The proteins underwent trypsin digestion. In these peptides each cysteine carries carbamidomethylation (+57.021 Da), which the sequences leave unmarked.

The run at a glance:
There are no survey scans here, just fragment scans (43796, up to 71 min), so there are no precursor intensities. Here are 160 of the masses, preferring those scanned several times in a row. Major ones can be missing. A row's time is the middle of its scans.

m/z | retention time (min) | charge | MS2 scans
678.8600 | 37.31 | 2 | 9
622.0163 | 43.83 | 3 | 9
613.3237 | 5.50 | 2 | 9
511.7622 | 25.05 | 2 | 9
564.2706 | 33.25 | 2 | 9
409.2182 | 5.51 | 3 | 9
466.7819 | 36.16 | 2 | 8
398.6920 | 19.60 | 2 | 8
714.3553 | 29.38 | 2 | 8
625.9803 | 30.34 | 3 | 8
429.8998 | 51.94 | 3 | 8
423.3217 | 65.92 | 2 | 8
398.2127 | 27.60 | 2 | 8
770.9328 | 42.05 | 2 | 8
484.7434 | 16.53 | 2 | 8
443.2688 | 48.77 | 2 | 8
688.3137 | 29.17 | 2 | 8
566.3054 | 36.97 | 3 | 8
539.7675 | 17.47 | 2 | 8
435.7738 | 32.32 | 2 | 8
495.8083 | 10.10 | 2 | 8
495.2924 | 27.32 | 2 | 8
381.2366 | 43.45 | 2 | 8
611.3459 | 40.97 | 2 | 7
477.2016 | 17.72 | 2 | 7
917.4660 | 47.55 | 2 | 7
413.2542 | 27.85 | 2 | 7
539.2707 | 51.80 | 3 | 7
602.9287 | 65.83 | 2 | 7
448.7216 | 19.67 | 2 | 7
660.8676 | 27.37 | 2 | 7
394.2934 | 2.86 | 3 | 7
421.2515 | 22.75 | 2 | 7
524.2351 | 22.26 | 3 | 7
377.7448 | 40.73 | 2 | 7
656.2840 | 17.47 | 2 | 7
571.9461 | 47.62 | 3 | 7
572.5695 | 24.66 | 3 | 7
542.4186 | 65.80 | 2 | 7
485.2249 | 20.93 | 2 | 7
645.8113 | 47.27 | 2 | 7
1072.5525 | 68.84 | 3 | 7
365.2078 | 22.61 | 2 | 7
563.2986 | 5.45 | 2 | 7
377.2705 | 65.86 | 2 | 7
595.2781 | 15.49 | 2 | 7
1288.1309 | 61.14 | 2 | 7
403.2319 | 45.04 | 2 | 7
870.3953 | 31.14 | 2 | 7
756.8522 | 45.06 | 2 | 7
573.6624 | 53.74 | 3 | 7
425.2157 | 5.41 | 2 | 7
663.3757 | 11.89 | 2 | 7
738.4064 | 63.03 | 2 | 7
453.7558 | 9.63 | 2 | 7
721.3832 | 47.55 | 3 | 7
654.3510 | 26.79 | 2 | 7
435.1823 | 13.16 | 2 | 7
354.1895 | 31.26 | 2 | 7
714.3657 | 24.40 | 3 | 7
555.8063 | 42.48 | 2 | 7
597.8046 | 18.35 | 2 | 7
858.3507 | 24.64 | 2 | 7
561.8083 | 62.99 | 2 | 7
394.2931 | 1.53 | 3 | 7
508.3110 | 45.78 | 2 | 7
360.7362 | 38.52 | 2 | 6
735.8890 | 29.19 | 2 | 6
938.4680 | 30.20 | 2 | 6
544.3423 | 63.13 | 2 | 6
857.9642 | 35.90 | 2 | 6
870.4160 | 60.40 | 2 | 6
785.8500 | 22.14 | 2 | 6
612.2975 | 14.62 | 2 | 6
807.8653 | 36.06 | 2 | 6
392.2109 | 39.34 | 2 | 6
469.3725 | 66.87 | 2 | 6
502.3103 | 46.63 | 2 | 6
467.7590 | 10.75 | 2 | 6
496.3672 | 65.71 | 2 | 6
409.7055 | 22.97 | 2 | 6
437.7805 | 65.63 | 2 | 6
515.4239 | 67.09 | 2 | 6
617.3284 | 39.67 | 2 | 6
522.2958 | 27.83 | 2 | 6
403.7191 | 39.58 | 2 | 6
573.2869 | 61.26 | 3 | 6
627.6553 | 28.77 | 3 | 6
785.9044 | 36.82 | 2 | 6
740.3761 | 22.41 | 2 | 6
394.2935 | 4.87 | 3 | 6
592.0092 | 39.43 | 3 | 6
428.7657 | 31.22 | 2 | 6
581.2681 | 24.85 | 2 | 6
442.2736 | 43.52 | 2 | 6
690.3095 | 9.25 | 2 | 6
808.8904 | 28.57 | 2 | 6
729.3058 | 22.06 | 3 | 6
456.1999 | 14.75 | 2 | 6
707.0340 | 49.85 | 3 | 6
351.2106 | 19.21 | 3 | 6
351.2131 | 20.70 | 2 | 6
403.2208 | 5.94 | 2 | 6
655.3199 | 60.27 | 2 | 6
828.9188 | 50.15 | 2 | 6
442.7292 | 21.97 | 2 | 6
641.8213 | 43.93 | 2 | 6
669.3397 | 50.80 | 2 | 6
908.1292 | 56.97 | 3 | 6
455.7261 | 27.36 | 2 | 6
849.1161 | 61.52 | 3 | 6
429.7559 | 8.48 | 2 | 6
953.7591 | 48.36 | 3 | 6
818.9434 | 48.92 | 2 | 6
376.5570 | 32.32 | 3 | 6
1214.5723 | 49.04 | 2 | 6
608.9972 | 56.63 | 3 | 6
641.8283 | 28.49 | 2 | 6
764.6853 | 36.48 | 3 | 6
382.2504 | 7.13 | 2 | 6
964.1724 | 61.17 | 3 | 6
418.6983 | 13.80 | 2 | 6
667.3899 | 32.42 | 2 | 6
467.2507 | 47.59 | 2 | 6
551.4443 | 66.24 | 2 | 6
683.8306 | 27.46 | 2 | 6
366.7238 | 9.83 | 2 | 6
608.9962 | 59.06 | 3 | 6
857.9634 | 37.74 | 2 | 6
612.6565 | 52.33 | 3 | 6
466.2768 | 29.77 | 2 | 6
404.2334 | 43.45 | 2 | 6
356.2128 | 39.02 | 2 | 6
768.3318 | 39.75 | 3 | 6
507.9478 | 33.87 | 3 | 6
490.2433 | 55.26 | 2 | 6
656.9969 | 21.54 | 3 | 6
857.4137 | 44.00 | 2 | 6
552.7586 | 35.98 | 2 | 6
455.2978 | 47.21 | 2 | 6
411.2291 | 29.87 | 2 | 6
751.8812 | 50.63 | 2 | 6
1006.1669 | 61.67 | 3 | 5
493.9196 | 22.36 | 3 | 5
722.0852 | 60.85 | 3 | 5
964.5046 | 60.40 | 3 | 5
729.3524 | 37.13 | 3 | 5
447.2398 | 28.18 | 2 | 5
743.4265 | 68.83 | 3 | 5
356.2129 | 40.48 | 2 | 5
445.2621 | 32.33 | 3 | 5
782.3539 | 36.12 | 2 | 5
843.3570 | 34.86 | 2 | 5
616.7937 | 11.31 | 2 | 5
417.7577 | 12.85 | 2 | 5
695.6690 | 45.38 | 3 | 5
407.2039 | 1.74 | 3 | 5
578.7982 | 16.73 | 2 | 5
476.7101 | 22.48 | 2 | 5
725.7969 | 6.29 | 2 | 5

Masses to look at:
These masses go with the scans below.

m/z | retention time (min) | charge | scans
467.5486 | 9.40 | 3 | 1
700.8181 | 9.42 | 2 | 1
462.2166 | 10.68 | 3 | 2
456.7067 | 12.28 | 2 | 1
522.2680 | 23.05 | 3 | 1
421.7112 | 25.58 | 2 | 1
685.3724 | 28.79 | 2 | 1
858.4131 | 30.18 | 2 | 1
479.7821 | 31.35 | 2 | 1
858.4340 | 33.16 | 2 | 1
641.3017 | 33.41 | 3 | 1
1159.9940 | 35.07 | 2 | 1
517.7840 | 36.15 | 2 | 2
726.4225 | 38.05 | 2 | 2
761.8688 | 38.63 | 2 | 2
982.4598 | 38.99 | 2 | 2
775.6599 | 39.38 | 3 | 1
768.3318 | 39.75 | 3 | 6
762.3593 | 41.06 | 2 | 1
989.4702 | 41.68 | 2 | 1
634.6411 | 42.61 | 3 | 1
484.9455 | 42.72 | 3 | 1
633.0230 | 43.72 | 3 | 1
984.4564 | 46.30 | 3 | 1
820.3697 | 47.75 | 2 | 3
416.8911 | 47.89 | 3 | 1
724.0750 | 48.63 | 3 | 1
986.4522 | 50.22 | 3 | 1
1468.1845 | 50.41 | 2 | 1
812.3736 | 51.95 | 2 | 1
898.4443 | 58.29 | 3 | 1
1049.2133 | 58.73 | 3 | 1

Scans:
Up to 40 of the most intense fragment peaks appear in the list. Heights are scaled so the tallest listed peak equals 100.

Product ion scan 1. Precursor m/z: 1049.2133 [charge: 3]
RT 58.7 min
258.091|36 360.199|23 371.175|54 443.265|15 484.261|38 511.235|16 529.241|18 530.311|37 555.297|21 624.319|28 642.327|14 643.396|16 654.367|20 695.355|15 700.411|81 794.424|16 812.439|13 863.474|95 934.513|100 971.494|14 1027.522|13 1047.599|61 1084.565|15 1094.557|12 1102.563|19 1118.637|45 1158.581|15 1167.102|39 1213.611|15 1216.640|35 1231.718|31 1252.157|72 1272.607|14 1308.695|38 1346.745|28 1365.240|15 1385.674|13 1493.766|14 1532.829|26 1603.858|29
Ranking:
* GTPCLIAVEQDATGKAWDLALAYGLGIGGAR picked at isotope +1 (confident)
Fragment matches:
y10	934.513
y9	863.474
y8	700.411
y25++	1252.157
y11	1047.599
PCL internal	371.175
y12	1118.637
y23++	1167.102
y26++	1308.695
PCLI internal	484.261
y6	530.311
PC internal	258.091
y24++	1216.640
y13	1231.718
y16	1603.858
b6-H2O	624.319
y14	1346.745
y15	1532.829
y4	360.199
PCLIA internal	555.297
PCLIAV internal	654.367
y22++	1102.563
b5	529.241
b8-H2O	794.424
b5-H2O	511.235
y7	643.396
y27++	1365.240
b7-H2O	695.355
y23-NH3++	1158.581
b6	642.327
y29++	1493.766
b8	812.439

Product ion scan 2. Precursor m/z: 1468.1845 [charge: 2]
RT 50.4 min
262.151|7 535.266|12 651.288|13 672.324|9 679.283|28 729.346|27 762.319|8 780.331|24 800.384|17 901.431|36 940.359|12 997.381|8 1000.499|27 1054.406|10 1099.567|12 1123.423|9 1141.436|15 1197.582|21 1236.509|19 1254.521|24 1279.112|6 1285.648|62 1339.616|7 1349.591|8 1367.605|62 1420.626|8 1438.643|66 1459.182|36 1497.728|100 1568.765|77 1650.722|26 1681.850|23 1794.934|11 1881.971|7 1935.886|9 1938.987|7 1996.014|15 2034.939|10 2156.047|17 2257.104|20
Ranking:
* SGSFYHTCGGSLIAPDWVVTAGHCISR (confident)
Fragment matches:
y13	1497.728
y14	1568.765
b14	1438.643
b13	1367.605
y11	1285.648
y8	901.431
precursor-H2O++	1459.182
b6	679.283
y6	729.346
y9	1000.499
b16	1650.722
b12	1254.521
b7	780.331
y15	1681.850
y22++	1197.582
y21	2257.104
b12-H2O	1236.509
y20	2156.047
y7	800.384
y19	1996.014
b11	1141.436
a6	651.288
b8	940.359
y10	1099.567
y4	535.266
y16	1794.934
b10	1054.406
b19	2034.939
y5	672.324
b18	1935.886
b11-H2O	1123.423
b9	997.381
b14-H2O	1420.626
b7-H2O	762.319
b13-H2O	1349.591
y18	1938.987
y2	262.151
a13	1339.616
y17	1881.971
y23++	1279.112

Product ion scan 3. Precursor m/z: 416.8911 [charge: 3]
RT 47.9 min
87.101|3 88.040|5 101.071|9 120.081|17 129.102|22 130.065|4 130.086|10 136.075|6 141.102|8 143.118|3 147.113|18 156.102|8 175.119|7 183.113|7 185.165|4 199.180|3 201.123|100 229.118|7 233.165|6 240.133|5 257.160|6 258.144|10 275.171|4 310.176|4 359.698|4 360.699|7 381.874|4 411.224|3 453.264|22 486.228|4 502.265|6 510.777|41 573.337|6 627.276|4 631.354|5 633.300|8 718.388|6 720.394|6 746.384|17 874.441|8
Ranking:
* DIDVRDFIQK (fairly confident)
Fragment matches:
a2	201.123
y8++	510.777
y1-H2O	129.102
y7++	453.264
y1	147.113
imm(F)	120.081
y2-NH3	258.144
y1-NH3	130.086
imm(Q)	101.071
b2	229.118
y8-NH3++	502.265
y2-H2O	257.160
a1	88.040
y2	275.171
DVRD internal	486.228

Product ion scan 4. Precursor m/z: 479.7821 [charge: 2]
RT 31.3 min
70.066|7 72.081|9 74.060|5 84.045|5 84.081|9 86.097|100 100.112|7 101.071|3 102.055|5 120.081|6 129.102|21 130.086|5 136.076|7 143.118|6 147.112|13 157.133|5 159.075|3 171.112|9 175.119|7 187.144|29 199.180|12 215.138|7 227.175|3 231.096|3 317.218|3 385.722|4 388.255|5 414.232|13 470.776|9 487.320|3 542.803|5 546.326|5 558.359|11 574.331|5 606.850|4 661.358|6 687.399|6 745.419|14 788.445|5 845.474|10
Ranking:
* LGTEAVAGLK (confident)
Fragment matches:
imm(L/I)	86.097
y1-H2O	129.102
y1	147.112
y9-H2O++	414.232
y6	558.359
y9	845.474
b2	171.112
imm(V)	72.081
imm(K-NH3)	84.081
precursor-H2O++	470.776
a2	143.118
y7	687.399
imm(T)	74.060
y1-NH3	130.086
imm(E-H2O)	84.045
y8	788.445
y4	388.255
imm(E)	102.055
y8-H2O++	385.722
y5	487.320
TE internal	231.096
y3	317.218
GT internal	159.075

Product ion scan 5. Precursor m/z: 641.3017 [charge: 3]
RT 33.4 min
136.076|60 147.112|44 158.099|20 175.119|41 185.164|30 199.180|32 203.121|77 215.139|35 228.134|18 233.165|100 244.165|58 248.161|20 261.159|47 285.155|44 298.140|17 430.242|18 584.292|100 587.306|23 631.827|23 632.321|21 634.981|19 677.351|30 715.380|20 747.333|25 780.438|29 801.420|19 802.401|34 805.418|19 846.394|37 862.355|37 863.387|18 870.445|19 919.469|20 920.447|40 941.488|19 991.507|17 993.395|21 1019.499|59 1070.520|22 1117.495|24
Ranking:
* MVDSIMKGEEPEVNDTK (fairly confident)
Fragment matches:
a2	203.121
y1	147.112
y15++	846.394
y7	802.401
y10	1117.495
y2	248.161

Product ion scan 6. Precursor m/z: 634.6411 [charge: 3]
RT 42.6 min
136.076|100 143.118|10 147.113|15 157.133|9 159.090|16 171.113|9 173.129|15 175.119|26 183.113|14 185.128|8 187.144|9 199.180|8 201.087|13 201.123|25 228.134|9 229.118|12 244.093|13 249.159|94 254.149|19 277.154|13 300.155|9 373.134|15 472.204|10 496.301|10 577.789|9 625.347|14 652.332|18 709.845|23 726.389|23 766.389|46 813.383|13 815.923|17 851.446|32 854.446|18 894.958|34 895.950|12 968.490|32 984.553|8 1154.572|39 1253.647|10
Ranking:
* YIGDAEVWNQTEAHIR (confident)
Fragment matches:
imm(Y)	136.076
a2	249.159
y9	1154.572
y8	968.490
y1	175.119
EV-CO internal	201.123
y6	726.389
y7	854.446
imm(W)	159.090
GDAE internal	373.134
y5	625.347
y14++	813.383
AE internal	201.087
GDA internal	244.093
b2	277.154
EV internal	229.118
y4	496.301
y10	1253.647
IG-CO internal	143.118
y9++	577.789
AEV internal	300.155
IG internal	171.113

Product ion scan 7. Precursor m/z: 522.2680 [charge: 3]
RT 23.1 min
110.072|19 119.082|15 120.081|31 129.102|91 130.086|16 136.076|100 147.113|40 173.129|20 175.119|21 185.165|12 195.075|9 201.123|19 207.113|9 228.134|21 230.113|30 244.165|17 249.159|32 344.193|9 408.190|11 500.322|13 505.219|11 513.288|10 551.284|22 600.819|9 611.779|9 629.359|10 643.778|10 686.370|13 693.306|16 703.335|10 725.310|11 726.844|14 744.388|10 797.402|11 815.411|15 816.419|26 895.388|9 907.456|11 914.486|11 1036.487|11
Ranking:
* TQVTVEYDEAGKPK (confident)
Fragment matches:
imm(Y)	136.076
y1-H2O	129.102
y1	147.113
b2	230.113
y2	244.165
y1-NH3	130.086
y5	500.322
y8	907.456
y9	1036.487
y6	629.359
y7	744.388

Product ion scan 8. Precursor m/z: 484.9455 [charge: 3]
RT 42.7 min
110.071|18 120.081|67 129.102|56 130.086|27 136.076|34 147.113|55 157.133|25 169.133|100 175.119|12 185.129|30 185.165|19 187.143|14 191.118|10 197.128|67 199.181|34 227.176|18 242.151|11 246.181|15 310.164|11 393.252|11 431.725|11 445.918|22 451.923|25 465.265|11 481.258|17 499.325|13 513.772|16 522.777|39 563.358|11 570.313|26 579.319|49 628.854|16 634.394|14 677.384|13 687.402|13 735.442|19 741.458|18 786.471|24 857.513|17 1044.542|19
Ranking:
* VPVLN[Deamidated]GHTAAVFVK (confident)
Fragment matches:
a2	169.133
b2	197.128
imm(F)	120.081
y1-H2O	129.102
y1	147.113
y11++	579.319
y10++	522.777
y1-NH3	130.086
y11-H2O++	570.313
y13+++	451.923
y10	1044.542
y7	735.442
imm(H)	110.071
b10++	481.258
y10-H2O++	513.772
y12++	628.854
y2	246.181
y6	634.394
y13++	677.384
y9++	465.265
y5	563.358
AAV internal	242.151
y3	393.252

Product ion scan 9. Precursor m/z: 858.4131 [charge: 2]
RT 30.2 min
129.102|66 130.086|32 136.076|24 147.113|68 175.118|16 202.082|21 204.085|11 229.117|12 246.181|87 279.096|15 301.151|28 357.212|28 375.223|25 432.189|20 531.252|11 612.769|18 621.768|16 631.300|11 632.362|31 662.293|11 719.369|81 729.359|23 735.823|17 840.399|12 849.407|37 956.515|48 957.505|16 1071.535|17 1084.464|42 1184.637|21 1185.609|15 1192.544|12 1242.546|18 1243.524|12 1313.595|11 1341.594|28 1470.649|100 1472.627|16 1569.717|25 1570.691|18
Ranking:
* YDTTQGRFDGTVEVK (fairly confident)
Fragment matches:
b13	1470.649
y2	246.181
y13++	719.369
y1	147.113
y1-H2O	129.102
b9	1084.464
precursor-H2O++	849.407
y1-NH3	130.086
y6	632.362
y3-H2O	357.212
b12	1341.594
b14	1569.717
y3	375.223
imm(Y)	136.076
b11	1242.546
b11-H2O++	612.769
b13++	735.823
b11++	621.768
b2	279.096
VE internal	229.117
b12-H2O++	662.293

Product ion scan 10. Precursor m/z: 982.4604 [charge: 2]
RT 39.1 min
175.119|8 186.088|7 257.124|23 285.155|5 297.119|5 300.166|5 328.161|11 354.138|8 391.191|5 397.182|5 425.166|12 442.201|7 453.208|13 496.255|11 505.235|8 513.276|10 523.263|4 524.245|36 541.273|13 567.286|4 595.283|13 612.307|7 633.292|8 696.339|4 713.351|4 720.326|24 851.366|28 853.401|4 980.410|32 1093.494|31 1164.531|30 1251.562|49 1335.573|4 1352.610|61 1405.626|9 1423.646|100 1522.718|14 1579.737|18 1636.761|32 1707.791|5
Ranking:
* AANAGGVATSALEMSQNSER (confident)
Fragment matches:
y13	1423.646
y12	1352.610
y11	1251.562
b7-NH3	524.245
y16	1636.761
y8	980.410
y9	1093.494
y10	1164.531
y7	851.366
y6	720.326
b3	257.124
y15	1579.737
y14	1522.718
b8-NH3	595.283
b7	541.273
b4	328.161
a7	513.276
y13-H2O	1405.626
y4	505.235
y5	633.292
y1	175.119
b6	442.201
AN internal	186.088
b8	612.307
a4	300.166
y17	1707.791
y3	391.191
AGGV internal	285.155
b7-H2O	523.263
b9	713.351
y12-NH3	1335.573

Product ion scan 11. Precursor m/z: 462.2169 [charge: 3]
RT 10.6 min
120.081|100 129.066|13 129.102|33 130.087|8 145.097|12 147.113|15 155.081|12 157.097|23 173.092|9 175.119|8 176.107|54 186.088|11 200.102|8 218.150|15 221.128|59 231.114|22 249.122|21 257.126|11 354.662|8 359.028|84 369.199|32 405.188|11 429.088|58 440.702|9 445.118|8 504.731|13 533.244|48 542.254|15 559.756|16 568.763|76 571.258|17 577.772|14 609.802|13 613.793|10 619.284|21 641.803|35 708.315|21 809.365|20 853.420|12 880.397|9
Ranking:
* FTAGGAATHSDHGR (confident)
Fragment matches:
imm(F)	120.081
y12++	568.763
a2	221.128
y11++	533.244
y3	369.199
b2-H2O	231.114
y6	708.315
y13++	619.284
b2	249.122
y7	809.365
y5	571.258
y12-H2O++	559.756
AG internal	129.066
y10++	504.731
TA-CO internal	145.097
TA-H2O internal	155.081
y7++	405.188
AGGA internal	257.126
AGG internal	186.088
y8	880.397
y8++	440.702
TA internal	173.092
GAA internal	200.102
y6++	354.662
y1	175.119

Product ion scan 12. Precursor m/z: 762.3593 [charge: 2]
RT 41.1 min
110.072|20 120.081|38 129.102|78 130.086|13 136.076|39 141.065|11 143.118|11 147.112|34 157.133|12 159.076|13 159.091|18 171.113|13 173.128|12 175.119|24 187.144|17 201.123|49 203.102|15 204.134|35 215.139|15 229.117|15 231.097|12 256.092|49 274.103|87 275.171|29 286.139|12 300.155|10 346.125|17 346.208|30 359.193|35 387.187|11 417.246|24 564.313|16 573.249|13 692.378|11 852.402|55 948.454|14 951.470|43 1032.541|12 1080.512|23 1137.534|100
Ranking:
* ASN[Deamidated]IGEVCQFAAAGK (confident)
Fragment matches:
y11	1137.534
b3	274.103
y1-H2O	129.102
y8	852.402
b3-H2O	256.092
N[Deamidated]I-CO internal	201.123
y9	951.470
imm(F)	120.081
y2	204.134
a4	359.193
y1	147.112
y4	346.208
y3	275.171
y5	417.246
y10	1080.512
y6	564.313
N[Deamidated]I internal	229.117
y1-NH3	130.086
IG internal	171.113
b6	573.249
b2	159.076
N[Deamidated]IG internal	286.139
b2-H2O	141.065
IG-CO internal	143.118
b4	387.187
IGE internal	300.155

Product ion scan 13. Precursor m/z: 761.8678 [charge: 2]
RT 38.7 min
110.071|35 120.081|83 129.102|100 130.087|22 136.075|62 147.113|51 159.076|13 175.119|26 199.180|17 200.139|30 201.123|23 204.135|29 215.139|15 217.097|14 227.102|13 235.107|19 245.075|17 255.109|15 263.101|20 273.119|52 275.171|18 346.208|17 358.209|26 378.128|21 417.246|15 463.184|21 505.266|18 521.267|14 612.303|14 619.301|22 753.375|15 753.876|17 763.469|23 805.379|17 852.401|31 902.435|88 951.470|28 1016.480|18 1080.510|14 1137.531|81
Against scan 12, this peptide measures about 0.98 Da lighter. Shared peaks include that scan's y2, y3, y4, y5, y8, y9, y10 and y11. Moved by the same mass: scan 12's b3 to 273.119.
Ranking:
* ASNIGEVCQFAAAGK (confident)
Fragment matches:
y1-H2O	129.102
imm(F)	120.081
y11	1137.531
b3	273.119
y1	147.113
y8	852.401
y2	204.135
y9	951.470
y1-NH3	130.087
y3	275.171
y4	346.208
b3-H2O	255.109
y5	417.246
y10	1080.510
b2	159.076
Probable second peptide in the scan: FDDENPWNGATEK/2 at m/z 761.83, with b2 263.101, b3 378.128, y6 619.301, y7 805.379, y8 902.435, y9 1016.480

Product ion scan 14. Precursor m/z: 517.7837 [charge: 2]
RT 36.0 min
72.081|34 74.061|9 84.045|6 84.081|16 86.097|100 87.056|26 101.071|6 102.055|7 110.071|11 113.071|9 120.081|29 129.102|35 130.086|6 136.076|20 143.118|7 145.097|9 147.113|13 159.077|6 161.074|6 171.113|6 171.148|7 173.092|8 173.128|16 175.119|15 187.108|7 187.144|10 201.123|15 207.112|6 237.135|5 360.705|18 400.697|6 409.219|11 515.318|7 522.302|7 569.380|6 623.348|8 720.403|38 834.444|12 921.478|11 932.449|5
Ranking:
* ISNPTIFSR (confident)
Fragment matches:
imm(L/I)	86.097
y6	720.403
imm(F)	120.081
imm(N)	87.056
y6++	360.705
a2	173.128
b2	201.123
y1	175.119
y7	834.444
y3	409.219
y8	921.478
imm(T)	74.061
y5	623.348
y4	522.302

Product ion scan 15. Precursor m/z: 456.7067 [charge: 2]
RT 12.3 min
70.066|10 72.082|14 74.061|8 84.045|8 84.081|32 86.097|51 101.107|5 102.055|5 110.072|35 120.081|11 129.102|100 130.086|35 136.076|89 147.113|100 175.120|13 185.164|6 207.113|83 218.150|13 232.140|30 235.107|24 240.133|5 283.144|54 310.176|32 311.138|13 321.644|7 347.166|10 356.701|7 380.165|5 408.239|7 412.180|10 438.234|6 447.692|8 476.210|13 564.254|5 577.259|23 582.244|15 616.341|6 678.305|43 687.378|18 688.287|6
Ranking:
* AYTTEDGR (confident)
Fragment matches:
imm(Y)	136.076
a2	207.113
y6	678.305
y2	232.140
b2	235.107
y5	577.259
y4	476.210
y1	175.120
y7-H2O++	412.180
y3	347.166
imm(E-H2O)	84.045
imm(T)	74.061
imm(E)	102.055

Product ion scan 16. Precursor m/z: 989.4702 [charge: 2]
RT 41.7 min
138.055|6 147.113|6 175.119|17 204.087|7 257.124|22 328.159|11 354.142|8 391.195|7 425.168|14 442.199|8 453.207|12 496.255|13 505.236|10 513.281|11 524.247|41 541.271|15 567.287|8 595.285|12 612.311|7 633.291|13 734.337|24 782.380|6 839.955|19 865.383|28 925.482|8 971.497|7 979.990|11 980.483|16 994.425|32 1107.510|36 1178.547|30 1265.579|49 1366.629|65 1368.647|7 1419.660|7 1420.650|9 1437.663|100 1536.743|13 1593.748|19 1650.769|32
Ranking: none found

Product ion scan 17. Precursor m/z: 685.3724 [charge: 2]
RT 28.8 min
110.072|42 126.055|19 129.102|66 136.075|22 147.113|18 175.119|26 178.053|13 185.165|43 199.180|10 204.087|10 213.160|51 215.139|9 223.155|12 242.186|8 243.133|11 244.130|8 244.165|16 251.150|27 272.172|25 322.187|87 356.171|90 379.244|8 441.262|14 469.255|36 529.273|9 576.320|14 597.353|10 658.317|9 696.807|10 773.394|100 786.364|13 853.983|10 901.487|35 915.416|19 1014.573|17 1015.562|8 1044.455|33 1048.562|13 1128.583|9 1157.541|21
Ranking:
* FAHLKPAAPDFR (confident)
Fragment matches:
y7	773.394
b3	356.171
y2	322.187
imm(H)	110.072
b4	469.255
y8	901.487
HL internal	251.150
y1	175.119
y9	1014.573
y10++	576.320
a4	441.262
b10	1048.562
HL-CO internal	223.155
b5	597.353
LK internal	242.186
HLK internal	379.244

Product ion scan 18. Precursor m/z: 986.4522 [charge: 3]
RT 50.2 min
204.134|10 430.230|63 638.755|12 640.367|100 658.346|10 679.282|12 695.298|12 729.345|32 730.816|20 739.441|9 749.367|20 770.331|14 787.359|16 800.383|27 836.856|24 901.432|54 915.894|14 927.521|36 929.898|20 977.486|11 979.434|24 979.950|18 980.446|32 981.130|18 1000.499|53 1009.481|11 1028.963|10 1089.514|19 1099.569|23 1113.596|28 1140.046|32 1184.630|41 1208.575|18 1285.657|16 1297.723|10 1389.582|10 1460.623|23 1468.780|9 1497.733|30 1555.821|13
Ranking: not identified

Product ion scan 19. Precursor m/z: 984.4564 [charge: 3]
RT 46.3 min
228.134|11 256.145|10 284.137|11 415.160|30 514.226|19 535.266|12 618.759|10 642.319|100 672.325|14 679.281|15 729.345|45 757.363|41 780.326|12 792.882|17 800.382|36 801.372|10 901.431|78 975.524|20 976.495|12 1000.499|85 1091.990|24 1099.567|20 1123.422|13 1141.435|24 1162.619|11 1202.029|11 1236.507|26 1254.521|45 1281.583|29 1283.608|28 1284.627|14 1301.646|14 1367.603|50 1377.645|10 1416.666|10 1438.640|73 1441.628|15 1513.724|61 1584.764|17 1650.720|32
Relative to scan 2, the neutral mass is about 15.99 Da heavier. Recurring here: that scan's b16, y4, y5, y6, y7, y8, y9 and y10. Moved by the same mass: that scan's y11 to 1301.646, y13 to 1513.724, y14 to 1584.764.
Ranking:
* SGSFYHTCGGSLIAPDW[Oxidation]VVTAGHCISR (fairly confident)
Fragment matches:
y11-H2O++	642.319
y9	1000.499
y8	901.431
b14	1438.640
y13	1513.724
b13	1367.603
b12	1254.521
y6	729.345
y13++	757.363
y7	800.382
b16	1650.720
PDW[Oxidation] internal	415.160
b12-H2O	1236.507
b11	1141.435
y10	1099.567
PDW[Oxidation]V internal	514.226
y14	1584.764
y14++	792.882
b6	679.281
y11	1301.646
y5	672.325
b11-H2O	1123.422
y4	535.266
b7	780.326
b12-H2O++	618.759
y12	1416.666

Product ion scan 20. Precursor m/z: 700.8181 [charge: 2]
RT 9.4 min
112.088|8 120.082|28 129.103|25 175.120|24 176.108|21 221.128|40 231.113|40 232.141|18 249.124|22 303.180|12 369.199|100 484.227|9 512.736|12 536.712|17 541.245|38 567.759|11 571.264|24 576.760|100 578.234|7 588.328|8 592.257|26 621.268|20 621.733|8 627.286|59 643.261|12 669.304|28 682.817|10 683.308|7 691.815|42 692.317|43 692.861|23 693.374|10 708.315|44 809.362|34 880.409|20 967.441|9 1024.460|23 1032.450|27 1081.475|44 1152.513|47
Ranking: not identified

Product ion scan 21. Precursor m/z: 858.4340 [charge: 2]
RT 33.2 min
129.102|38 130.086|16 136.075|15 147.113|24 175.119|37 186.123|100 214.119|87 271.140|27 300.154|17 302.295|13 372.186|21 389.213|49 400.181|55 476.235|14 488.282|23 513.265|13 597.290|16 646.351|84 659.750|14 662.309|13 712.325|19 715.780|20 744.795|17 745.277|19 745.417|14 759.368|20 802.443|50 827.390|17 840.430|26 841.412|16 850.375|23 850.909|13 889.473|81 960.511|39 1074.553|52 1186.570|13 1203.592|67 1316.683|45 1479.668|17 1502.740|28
Ranking:
* NVGEIENASGVGTVGNAK (leaning)
* NVGELENASGVGTVGNAK (doubtful)
I/L variants: identical fragment masses.
Fragment matches (first sequence):
a2	186.123
b2	214.119
y7	646.351
y10	889.473
y13	1203.592
b4	400.181
y12	1074.553
y9	802.443
y4	389.213
y14	1316.683
y11	960.511
y1-H2O	129.102
y16	1502.740
b3	271.140
y1	147.113
y5	488.282
y4-NH3	372.186
GEI internal	300.154
b8	827.390
y1-NH3	130.086
y8	745.417
y13-NH3	1186.570
b5	513.265

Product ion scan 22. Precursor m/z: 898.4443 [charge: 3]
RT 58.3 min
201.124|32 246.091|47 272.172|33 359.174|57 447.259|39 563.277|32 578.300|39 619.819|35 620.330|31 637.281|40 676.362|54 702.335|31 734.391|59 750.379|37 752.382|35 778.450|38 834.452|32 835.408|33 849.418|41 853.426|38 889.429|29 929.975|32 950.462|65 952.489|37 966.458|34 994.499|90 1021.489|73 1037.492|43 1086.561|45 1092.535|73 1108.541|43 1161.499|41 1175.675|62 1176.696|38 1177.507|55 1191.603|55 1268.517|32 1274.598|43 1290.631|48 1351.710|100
Ranking:
* NMITGAAQM[Oxidation]DGAILVVAATDGVMAQTK (fairly confident)
Fragment matches:
y10	1021.489
y11	1092.535
y9	950.462
y7	734.391
b3	359.174
b12	1177.507
y12	1191.603
b2	246.091
y23-H2O++	1108.541
y8	849.418
y4	447.259
y5	578.300

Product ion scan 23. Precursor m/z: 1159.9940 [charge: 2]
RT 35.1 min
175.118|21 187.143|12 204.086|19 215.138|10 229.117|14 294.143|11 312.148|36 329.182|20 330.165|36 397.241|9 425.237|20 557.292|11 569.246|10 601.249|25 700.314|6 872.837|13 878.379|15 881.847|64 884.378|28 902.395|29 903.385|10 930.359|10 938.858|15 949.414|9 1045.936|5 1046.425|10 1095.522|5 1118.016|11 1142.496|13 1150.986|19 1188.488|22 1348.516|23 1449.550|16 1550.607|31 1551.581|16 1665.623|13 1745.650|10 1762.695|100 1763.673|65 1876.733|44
Ranking:
* EVTINPDTTCGNDW[Oxidation]VCEHR (fairly confident)
Fragment matches:
y14	1762.695
y14++	881.847
y15	1876.733
b3	330.165
y12	1550.607
y6	902.395
y6-H2O	884.378
y4	601.249
y10	1348.516
y9	1188.488
y1	175.118
TIN internal	329.182
b4-H2O	425.237
precursor-H2O++	1150.986
y11	1449.550
y15++	938.858
b2	229.117
y14-H2O++	872.837
y13	1665.623
TI-CO internal	187.143
b5	557.292
y15-NH3++	930.359
y14-NH3	1745.650
TI internal	215.138
y5	700.314
y17++	1045.936

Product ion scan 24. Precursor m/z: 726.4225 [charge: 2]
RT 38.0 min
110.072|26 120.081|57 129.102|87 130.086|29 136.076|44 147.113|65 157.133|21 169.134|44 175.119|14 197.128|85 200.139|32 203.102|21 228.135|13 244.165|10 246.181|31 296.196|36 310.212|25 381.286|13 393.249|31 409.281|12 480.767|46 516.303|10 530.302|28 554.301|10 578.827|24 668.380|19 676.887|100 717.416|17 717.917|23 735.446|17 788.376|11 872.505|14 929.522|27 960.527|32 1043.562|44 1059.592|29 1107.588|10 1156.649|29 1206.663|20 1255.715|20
Relative to scan 8, the neutral mass is about 0.98 Da lighter. Recurring here: that scan's b2, y1, y2, y3 and y7. Moved by the same mass, divided by the ion's charge: that scan's b10++ to 480.767, y10 to 1043.562, y11++ to 578.827, y13++ to 676.887.
Ranking:
* VPVLNGHTAAVFVK (confident)
Fragment matches:
y13++	676.887
y1-H2O	129.102
b2	197.128
y1	147.113
imm(F)	120.081
b10++	480.767
y10	1043.562
a2	169.134
b3	296.196
LN-CO internal	200.139
b10	960.527
y2	246.181
y3	393.249
y1-NH3	130.086
y11	1156.649
b11	1059.592
b11++	530.302
y9	929.522
imm(H)	110.072
PVL internal	310.212
y11++	578.827
y12	1255.715
b12	1206.663
y13-NH3++	668.380
y7	735.446
y8	872.505
LN internal	228.135
a4	381.286
b4	409.281

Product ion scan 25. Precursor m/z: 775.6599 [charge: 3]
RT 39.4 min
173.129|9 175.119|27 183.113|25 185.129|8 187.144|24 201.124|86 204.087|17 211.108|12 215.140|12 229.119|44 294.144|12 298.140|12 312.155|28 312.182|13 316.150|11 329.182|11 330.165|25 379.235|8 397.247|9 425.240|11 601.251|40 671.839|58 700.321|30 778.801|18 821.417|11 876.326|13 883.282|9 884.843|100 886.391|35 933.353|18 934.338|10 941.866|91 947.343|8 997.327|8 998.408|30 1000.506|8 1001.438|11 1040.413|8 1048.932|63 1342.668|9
Relative to scan 23, this peptide measures about 5.98 Da heavier. Shared peaks include that scan's b2, b3, y1, y4 and y5. Shifted by that mass, divided by the ion's charge: scan 23's y14++ to 884.843, y15++ to 941.866, y17++ to 1048.932.
Ranking:
* EVTINPDTTCGNDWVCEHR with a sodium ion in place of a proton (+21.982 Da); the site is not settled (fairly confident)
Fragment matches:
y14++	884.843
y15++	941.866
a2	201.124
y17++	1048.932
b2	229.119
y4	601.251
y16++	998.408
y5	700.321
b3-H2O	312.155
y1	175.119
b3	330.165
TI-CO internal	187.144
y15-NH3++	933.353
y14-NH3++	876.326
y2	312.182
TI internal	215.140
b2-H2O	211.108
b4-H2O	425.240
TIN internal	329.182
y17-NH3++	1040.413

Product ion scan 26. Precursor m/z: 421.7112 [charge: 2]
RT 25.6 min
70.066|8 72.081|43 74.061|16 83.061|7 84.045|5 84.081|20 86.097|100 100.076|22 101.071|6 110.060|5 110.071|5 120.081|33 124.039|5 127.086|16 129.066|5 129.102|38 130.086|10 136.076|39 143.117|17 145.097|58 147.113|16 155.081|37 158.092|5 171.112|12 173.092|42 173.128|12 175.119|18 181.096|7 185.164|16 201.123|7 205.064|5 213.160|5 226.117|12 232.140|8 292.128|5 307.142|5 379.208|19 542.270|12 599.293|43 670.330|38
Ranking: not identified

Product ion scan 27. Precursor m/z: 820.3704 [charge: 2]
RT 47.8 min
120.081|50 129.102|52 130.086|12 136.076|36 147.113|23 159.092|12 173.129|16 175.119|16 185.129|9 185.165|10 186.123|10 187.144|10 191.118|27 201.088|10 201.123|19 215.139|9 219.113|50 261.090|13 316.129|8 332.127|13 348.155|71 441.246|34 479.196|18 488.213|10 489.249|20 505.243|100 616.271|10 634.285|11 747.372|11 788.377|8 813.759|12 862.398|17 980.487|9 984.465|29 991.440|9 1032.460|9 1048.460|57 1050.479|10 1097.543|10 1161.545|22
Ranking:
* FAEMLGEDLEPNM[Oxidation]K (confident)
Fragment matches:
y4	505.243
b3	348.155
y9	1048.460
y1-H2O	129.102
b2	219.113
imm(F)	120.081
y4-CH4SO	441.246
y9-CH4SO	984.465
a2	191.118
y1	147.113
y10	1161.545
b4	479.196
y7	862.398
AEM internal	332.127
EM internal	261.090
y1-NH3	130.086
y5	634.285
y6	747.372
y10-CH4SO	1097.543
AE internal	201.088
y4-NH3	488.213
y5-H2O	616.271
y8	991.440
precursor-CH4SO++	788.377

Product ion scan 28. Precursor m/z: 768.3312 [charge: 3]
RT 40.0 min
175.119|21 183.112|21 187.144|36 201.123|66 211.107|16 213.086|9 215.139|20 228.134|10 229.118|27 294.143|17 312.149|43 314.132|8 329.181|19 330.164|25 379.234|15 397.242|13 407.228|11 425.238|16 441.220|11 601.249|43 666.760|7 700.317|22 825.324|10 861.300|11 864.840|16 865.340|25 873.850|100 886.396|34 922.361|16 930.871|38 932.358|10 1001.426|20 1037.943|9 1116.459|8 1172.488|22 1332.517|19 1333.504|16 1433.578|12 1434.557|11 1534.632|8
Against scan 23, this peptide measures about 16.00 Da lighter. The peaks in common include scan 23's b2, b3, y1, y4 and y5. Moved by the same mass, divided by the ion's charge: scan 23's y6 to 886.396, y9 to 1172.488, y10 to 1332.517, y11 to 1433.578, y14++ to 873.850.
Ranking:
* EVTINPDTTCGNDWVCEHR (confident)
Fragment matches:
y14++	873.850
a2	201.123
y4	601.249
y15++	930.871
TI-CO internal	187.144
y6	886.396
b2	229.118
b3	330.164
y14-NH3++	865.340
y5	700.317
y9	1172.488
y1	175.119
y7	1001.426
TI internal	215.139
y10	1332.517
TIN internal	329.181
b2-H2O	211.107
b4-H2O	425.238
y14-H2O++	864.840
y15-NH3++	922.361
y11	1433.578
y3	441.220
IN internal	228.134
y13++	825.324
PD internal	213.086
y17++	1037.943
PDT internal	314.132
y10++	666.760

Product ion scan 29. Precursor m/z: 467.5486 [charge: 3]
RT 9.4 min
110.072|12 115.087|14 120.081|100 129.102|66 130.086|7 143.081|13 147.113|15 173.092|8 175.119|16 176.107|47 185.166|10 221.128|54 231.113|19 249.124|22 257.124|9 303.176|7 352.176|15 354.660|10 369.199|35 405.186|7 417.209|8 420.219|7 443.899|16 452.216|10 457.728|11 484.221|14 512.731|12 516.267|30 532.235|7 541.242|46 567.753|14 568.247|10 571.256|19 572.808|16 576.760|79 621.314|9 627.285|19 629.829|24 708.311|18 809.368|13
Ranking: no reliable match

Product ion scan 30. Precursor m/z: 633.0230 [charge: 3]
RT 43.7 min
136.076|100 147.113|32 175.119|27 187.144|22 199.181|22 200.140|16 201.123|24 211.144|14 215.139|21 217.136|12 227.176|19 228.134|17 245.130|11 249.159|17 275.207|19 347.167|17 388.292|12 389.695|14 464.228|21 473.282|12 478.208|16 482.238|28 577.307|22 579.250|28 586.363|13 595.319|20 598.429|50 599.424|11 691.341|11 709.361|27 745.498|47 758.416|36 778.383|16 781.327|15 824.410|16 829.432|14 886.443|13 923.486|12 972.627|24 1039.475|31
Ranking:
* HGSLSINSENIFPIIKK (confident)
Fragment matches:
y5	598.429
y6	745.498
y1	147.113
b10	1039.475
b5	482.238
b7	709.361
SL internal	201.123
y8	972.627
b6-H2O	577.307
II-CO internal	199.181
b5-H2O	464.228
b6	595.319
y2	275.207
II internal	227.176
IN internal	228.134
b8-H2O	778.383
IN-CO internal	200.140
PI internal	211.144
b8-H2O++	389.695
y3	388.292
FP-CO internal	217.136
FP internal	245.130

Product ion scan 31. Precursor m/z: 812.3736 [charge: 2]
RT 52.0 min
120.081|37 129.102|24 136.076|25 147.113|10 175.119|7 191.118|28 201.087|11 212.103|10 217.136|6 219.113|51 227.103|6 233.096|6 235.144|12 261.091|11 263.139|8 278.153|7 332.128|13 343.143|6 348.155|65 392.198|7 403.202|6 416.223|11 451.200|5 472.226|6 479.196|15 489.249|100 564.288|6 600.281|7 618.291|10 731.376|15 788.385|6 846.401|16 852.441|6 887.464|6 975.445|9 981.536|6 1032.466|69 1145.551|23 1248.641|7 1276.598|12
Compared with scan 27, this peptide measures about 15.99 Da lighter. Recurring here: that scan's b2, b3, b4 and y1. Shifted by that mass: that scan's y4 to 489.249, y5 to 618.291, y6 to 731.376, y7 to 846.401, y8 to 975.445.
Ranking:
* FAEMLGEDLEPNMK (confident)
Fragment matches:
y4	489.249
y9	1032.466
b3	348.155
b2	219.113
imm(F)	120.081
a2	191.118
y1-H2O	129.102
y10	1145.551
y7	846.401
b4	479.196
y6	731.376
AEM internal	332.128
y11	1276.598
EM internal	261.091
AE internal	201.087
y1	147.113
PN internal	212.103
y5	618.291
y8	975.445
y5-H2O	600.281
y2	278.153
y3	392.198
EM-CO internal	233.096
y4-NH3	472.226
PNM internal	343.143
EP internal	227.103
a4	451.200

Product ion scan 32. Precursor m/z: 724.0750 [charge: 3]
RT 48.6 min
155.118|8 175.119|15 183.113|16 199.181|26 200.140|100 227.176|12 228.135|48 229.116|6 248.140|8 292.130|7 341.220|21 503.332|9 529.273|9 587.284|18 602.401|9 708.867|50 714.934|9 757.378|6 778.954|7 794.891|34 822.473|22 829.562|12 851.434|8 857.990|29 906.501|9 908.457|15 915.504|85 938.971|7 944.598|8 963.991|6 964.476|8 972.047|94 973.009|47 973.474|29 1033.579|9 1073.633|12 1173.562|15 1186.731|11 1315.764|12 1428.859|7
Ranking:
* NLIDASQLELEDKVVSIKR (confident)
Fragment matches:
a2	200.140
y17++	972.047
y16++	915.504
b2	228.135
y15++	857.990
LI-CO internal	199.181
y14++	822.473
b3	341.220
y1	175.119
y9	1073.633
y7	829.562
LI internal	227.176
y11	1315.764
y10	1186.731
y5	602.401
y12++	714.934
y4	503.332
y16-H2O++	906.501
y8	944.598
y12	1428.859
y13++	778.954

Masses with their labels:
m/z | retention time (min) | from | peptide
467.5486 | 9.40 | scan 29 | unknown
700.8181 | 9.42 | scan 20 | unknown
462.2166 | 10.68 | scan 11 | FTAGGAATHSDHGR
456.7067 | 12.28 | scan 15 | AYTTEDGR
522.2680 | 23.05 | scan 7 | TQVTVEYDEAGKPK
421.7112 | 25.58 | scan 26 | unknown
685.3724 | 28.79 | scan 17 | FAHLKPAAPDFR
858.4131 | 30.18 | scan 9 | YDTTQGRFDGTVEVK
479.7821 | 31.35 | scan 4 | LGTEAVAGLK
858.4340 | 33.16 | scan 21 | NVGEIENASGVGTVGNAK (I or L uncertain)
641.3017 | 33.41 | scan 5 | MVDSIMKGEEPEVNDTK
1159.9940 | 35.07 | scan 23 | EVTINPDTTCGNDW[Oxidation]VCEHR
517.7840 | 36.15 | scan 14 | ISNPTIFSR
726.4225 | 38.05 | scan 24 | VPVLNGHTAAVFVK
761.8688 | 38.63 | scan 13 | ASNIGEVCQFAAAGK
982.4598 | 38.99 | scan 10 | AANAGGVATSALEMSQNSER
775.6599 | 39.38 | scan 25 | EVTINPDTTCGNDWVCEHR + a sodium ion in place of a proton (+21.982 Da) (site open)
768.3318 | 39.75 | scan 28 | EVTINPDTTCGNDWVCEHR
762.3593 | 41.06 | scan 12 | ASN[Deamidated]IGEVCQFAAAGK
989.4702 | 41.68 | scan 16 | unknown
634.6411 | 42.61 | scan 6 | YIGDAEVWNQTEAHIR
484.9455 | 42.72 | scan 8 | VPVLN[Deamidated]GHTAAVFVK
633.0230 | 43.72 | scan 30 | HGSLSINSENIFPIIKK
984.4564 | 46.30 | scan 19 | SGSFYHTCGGSLIAPDW[Oxidation]VVTAGHCISR
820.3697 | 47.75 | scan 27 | FAEMLGEDLEPNM[Oxidation]K
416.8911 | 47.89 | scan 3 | DIDVRDFIQK
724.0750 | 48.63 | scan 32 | NLIDASQLELEDKVVSIKR
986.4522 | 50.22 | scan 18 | unknown
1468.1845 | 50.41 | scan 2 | SGSFYHTCGGSLIAPDWVVTAGHCISR
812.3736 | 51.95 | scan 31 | FAEMLGEDLEPNMK
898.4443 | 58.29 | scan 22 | NMITGAAQM[Oxidation]DGAILVVAATDGVMAQTK
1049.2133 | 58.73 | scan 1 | GTPCLIAVEQDATGKAWDLALAYGLGIGGAR picked at isotope +1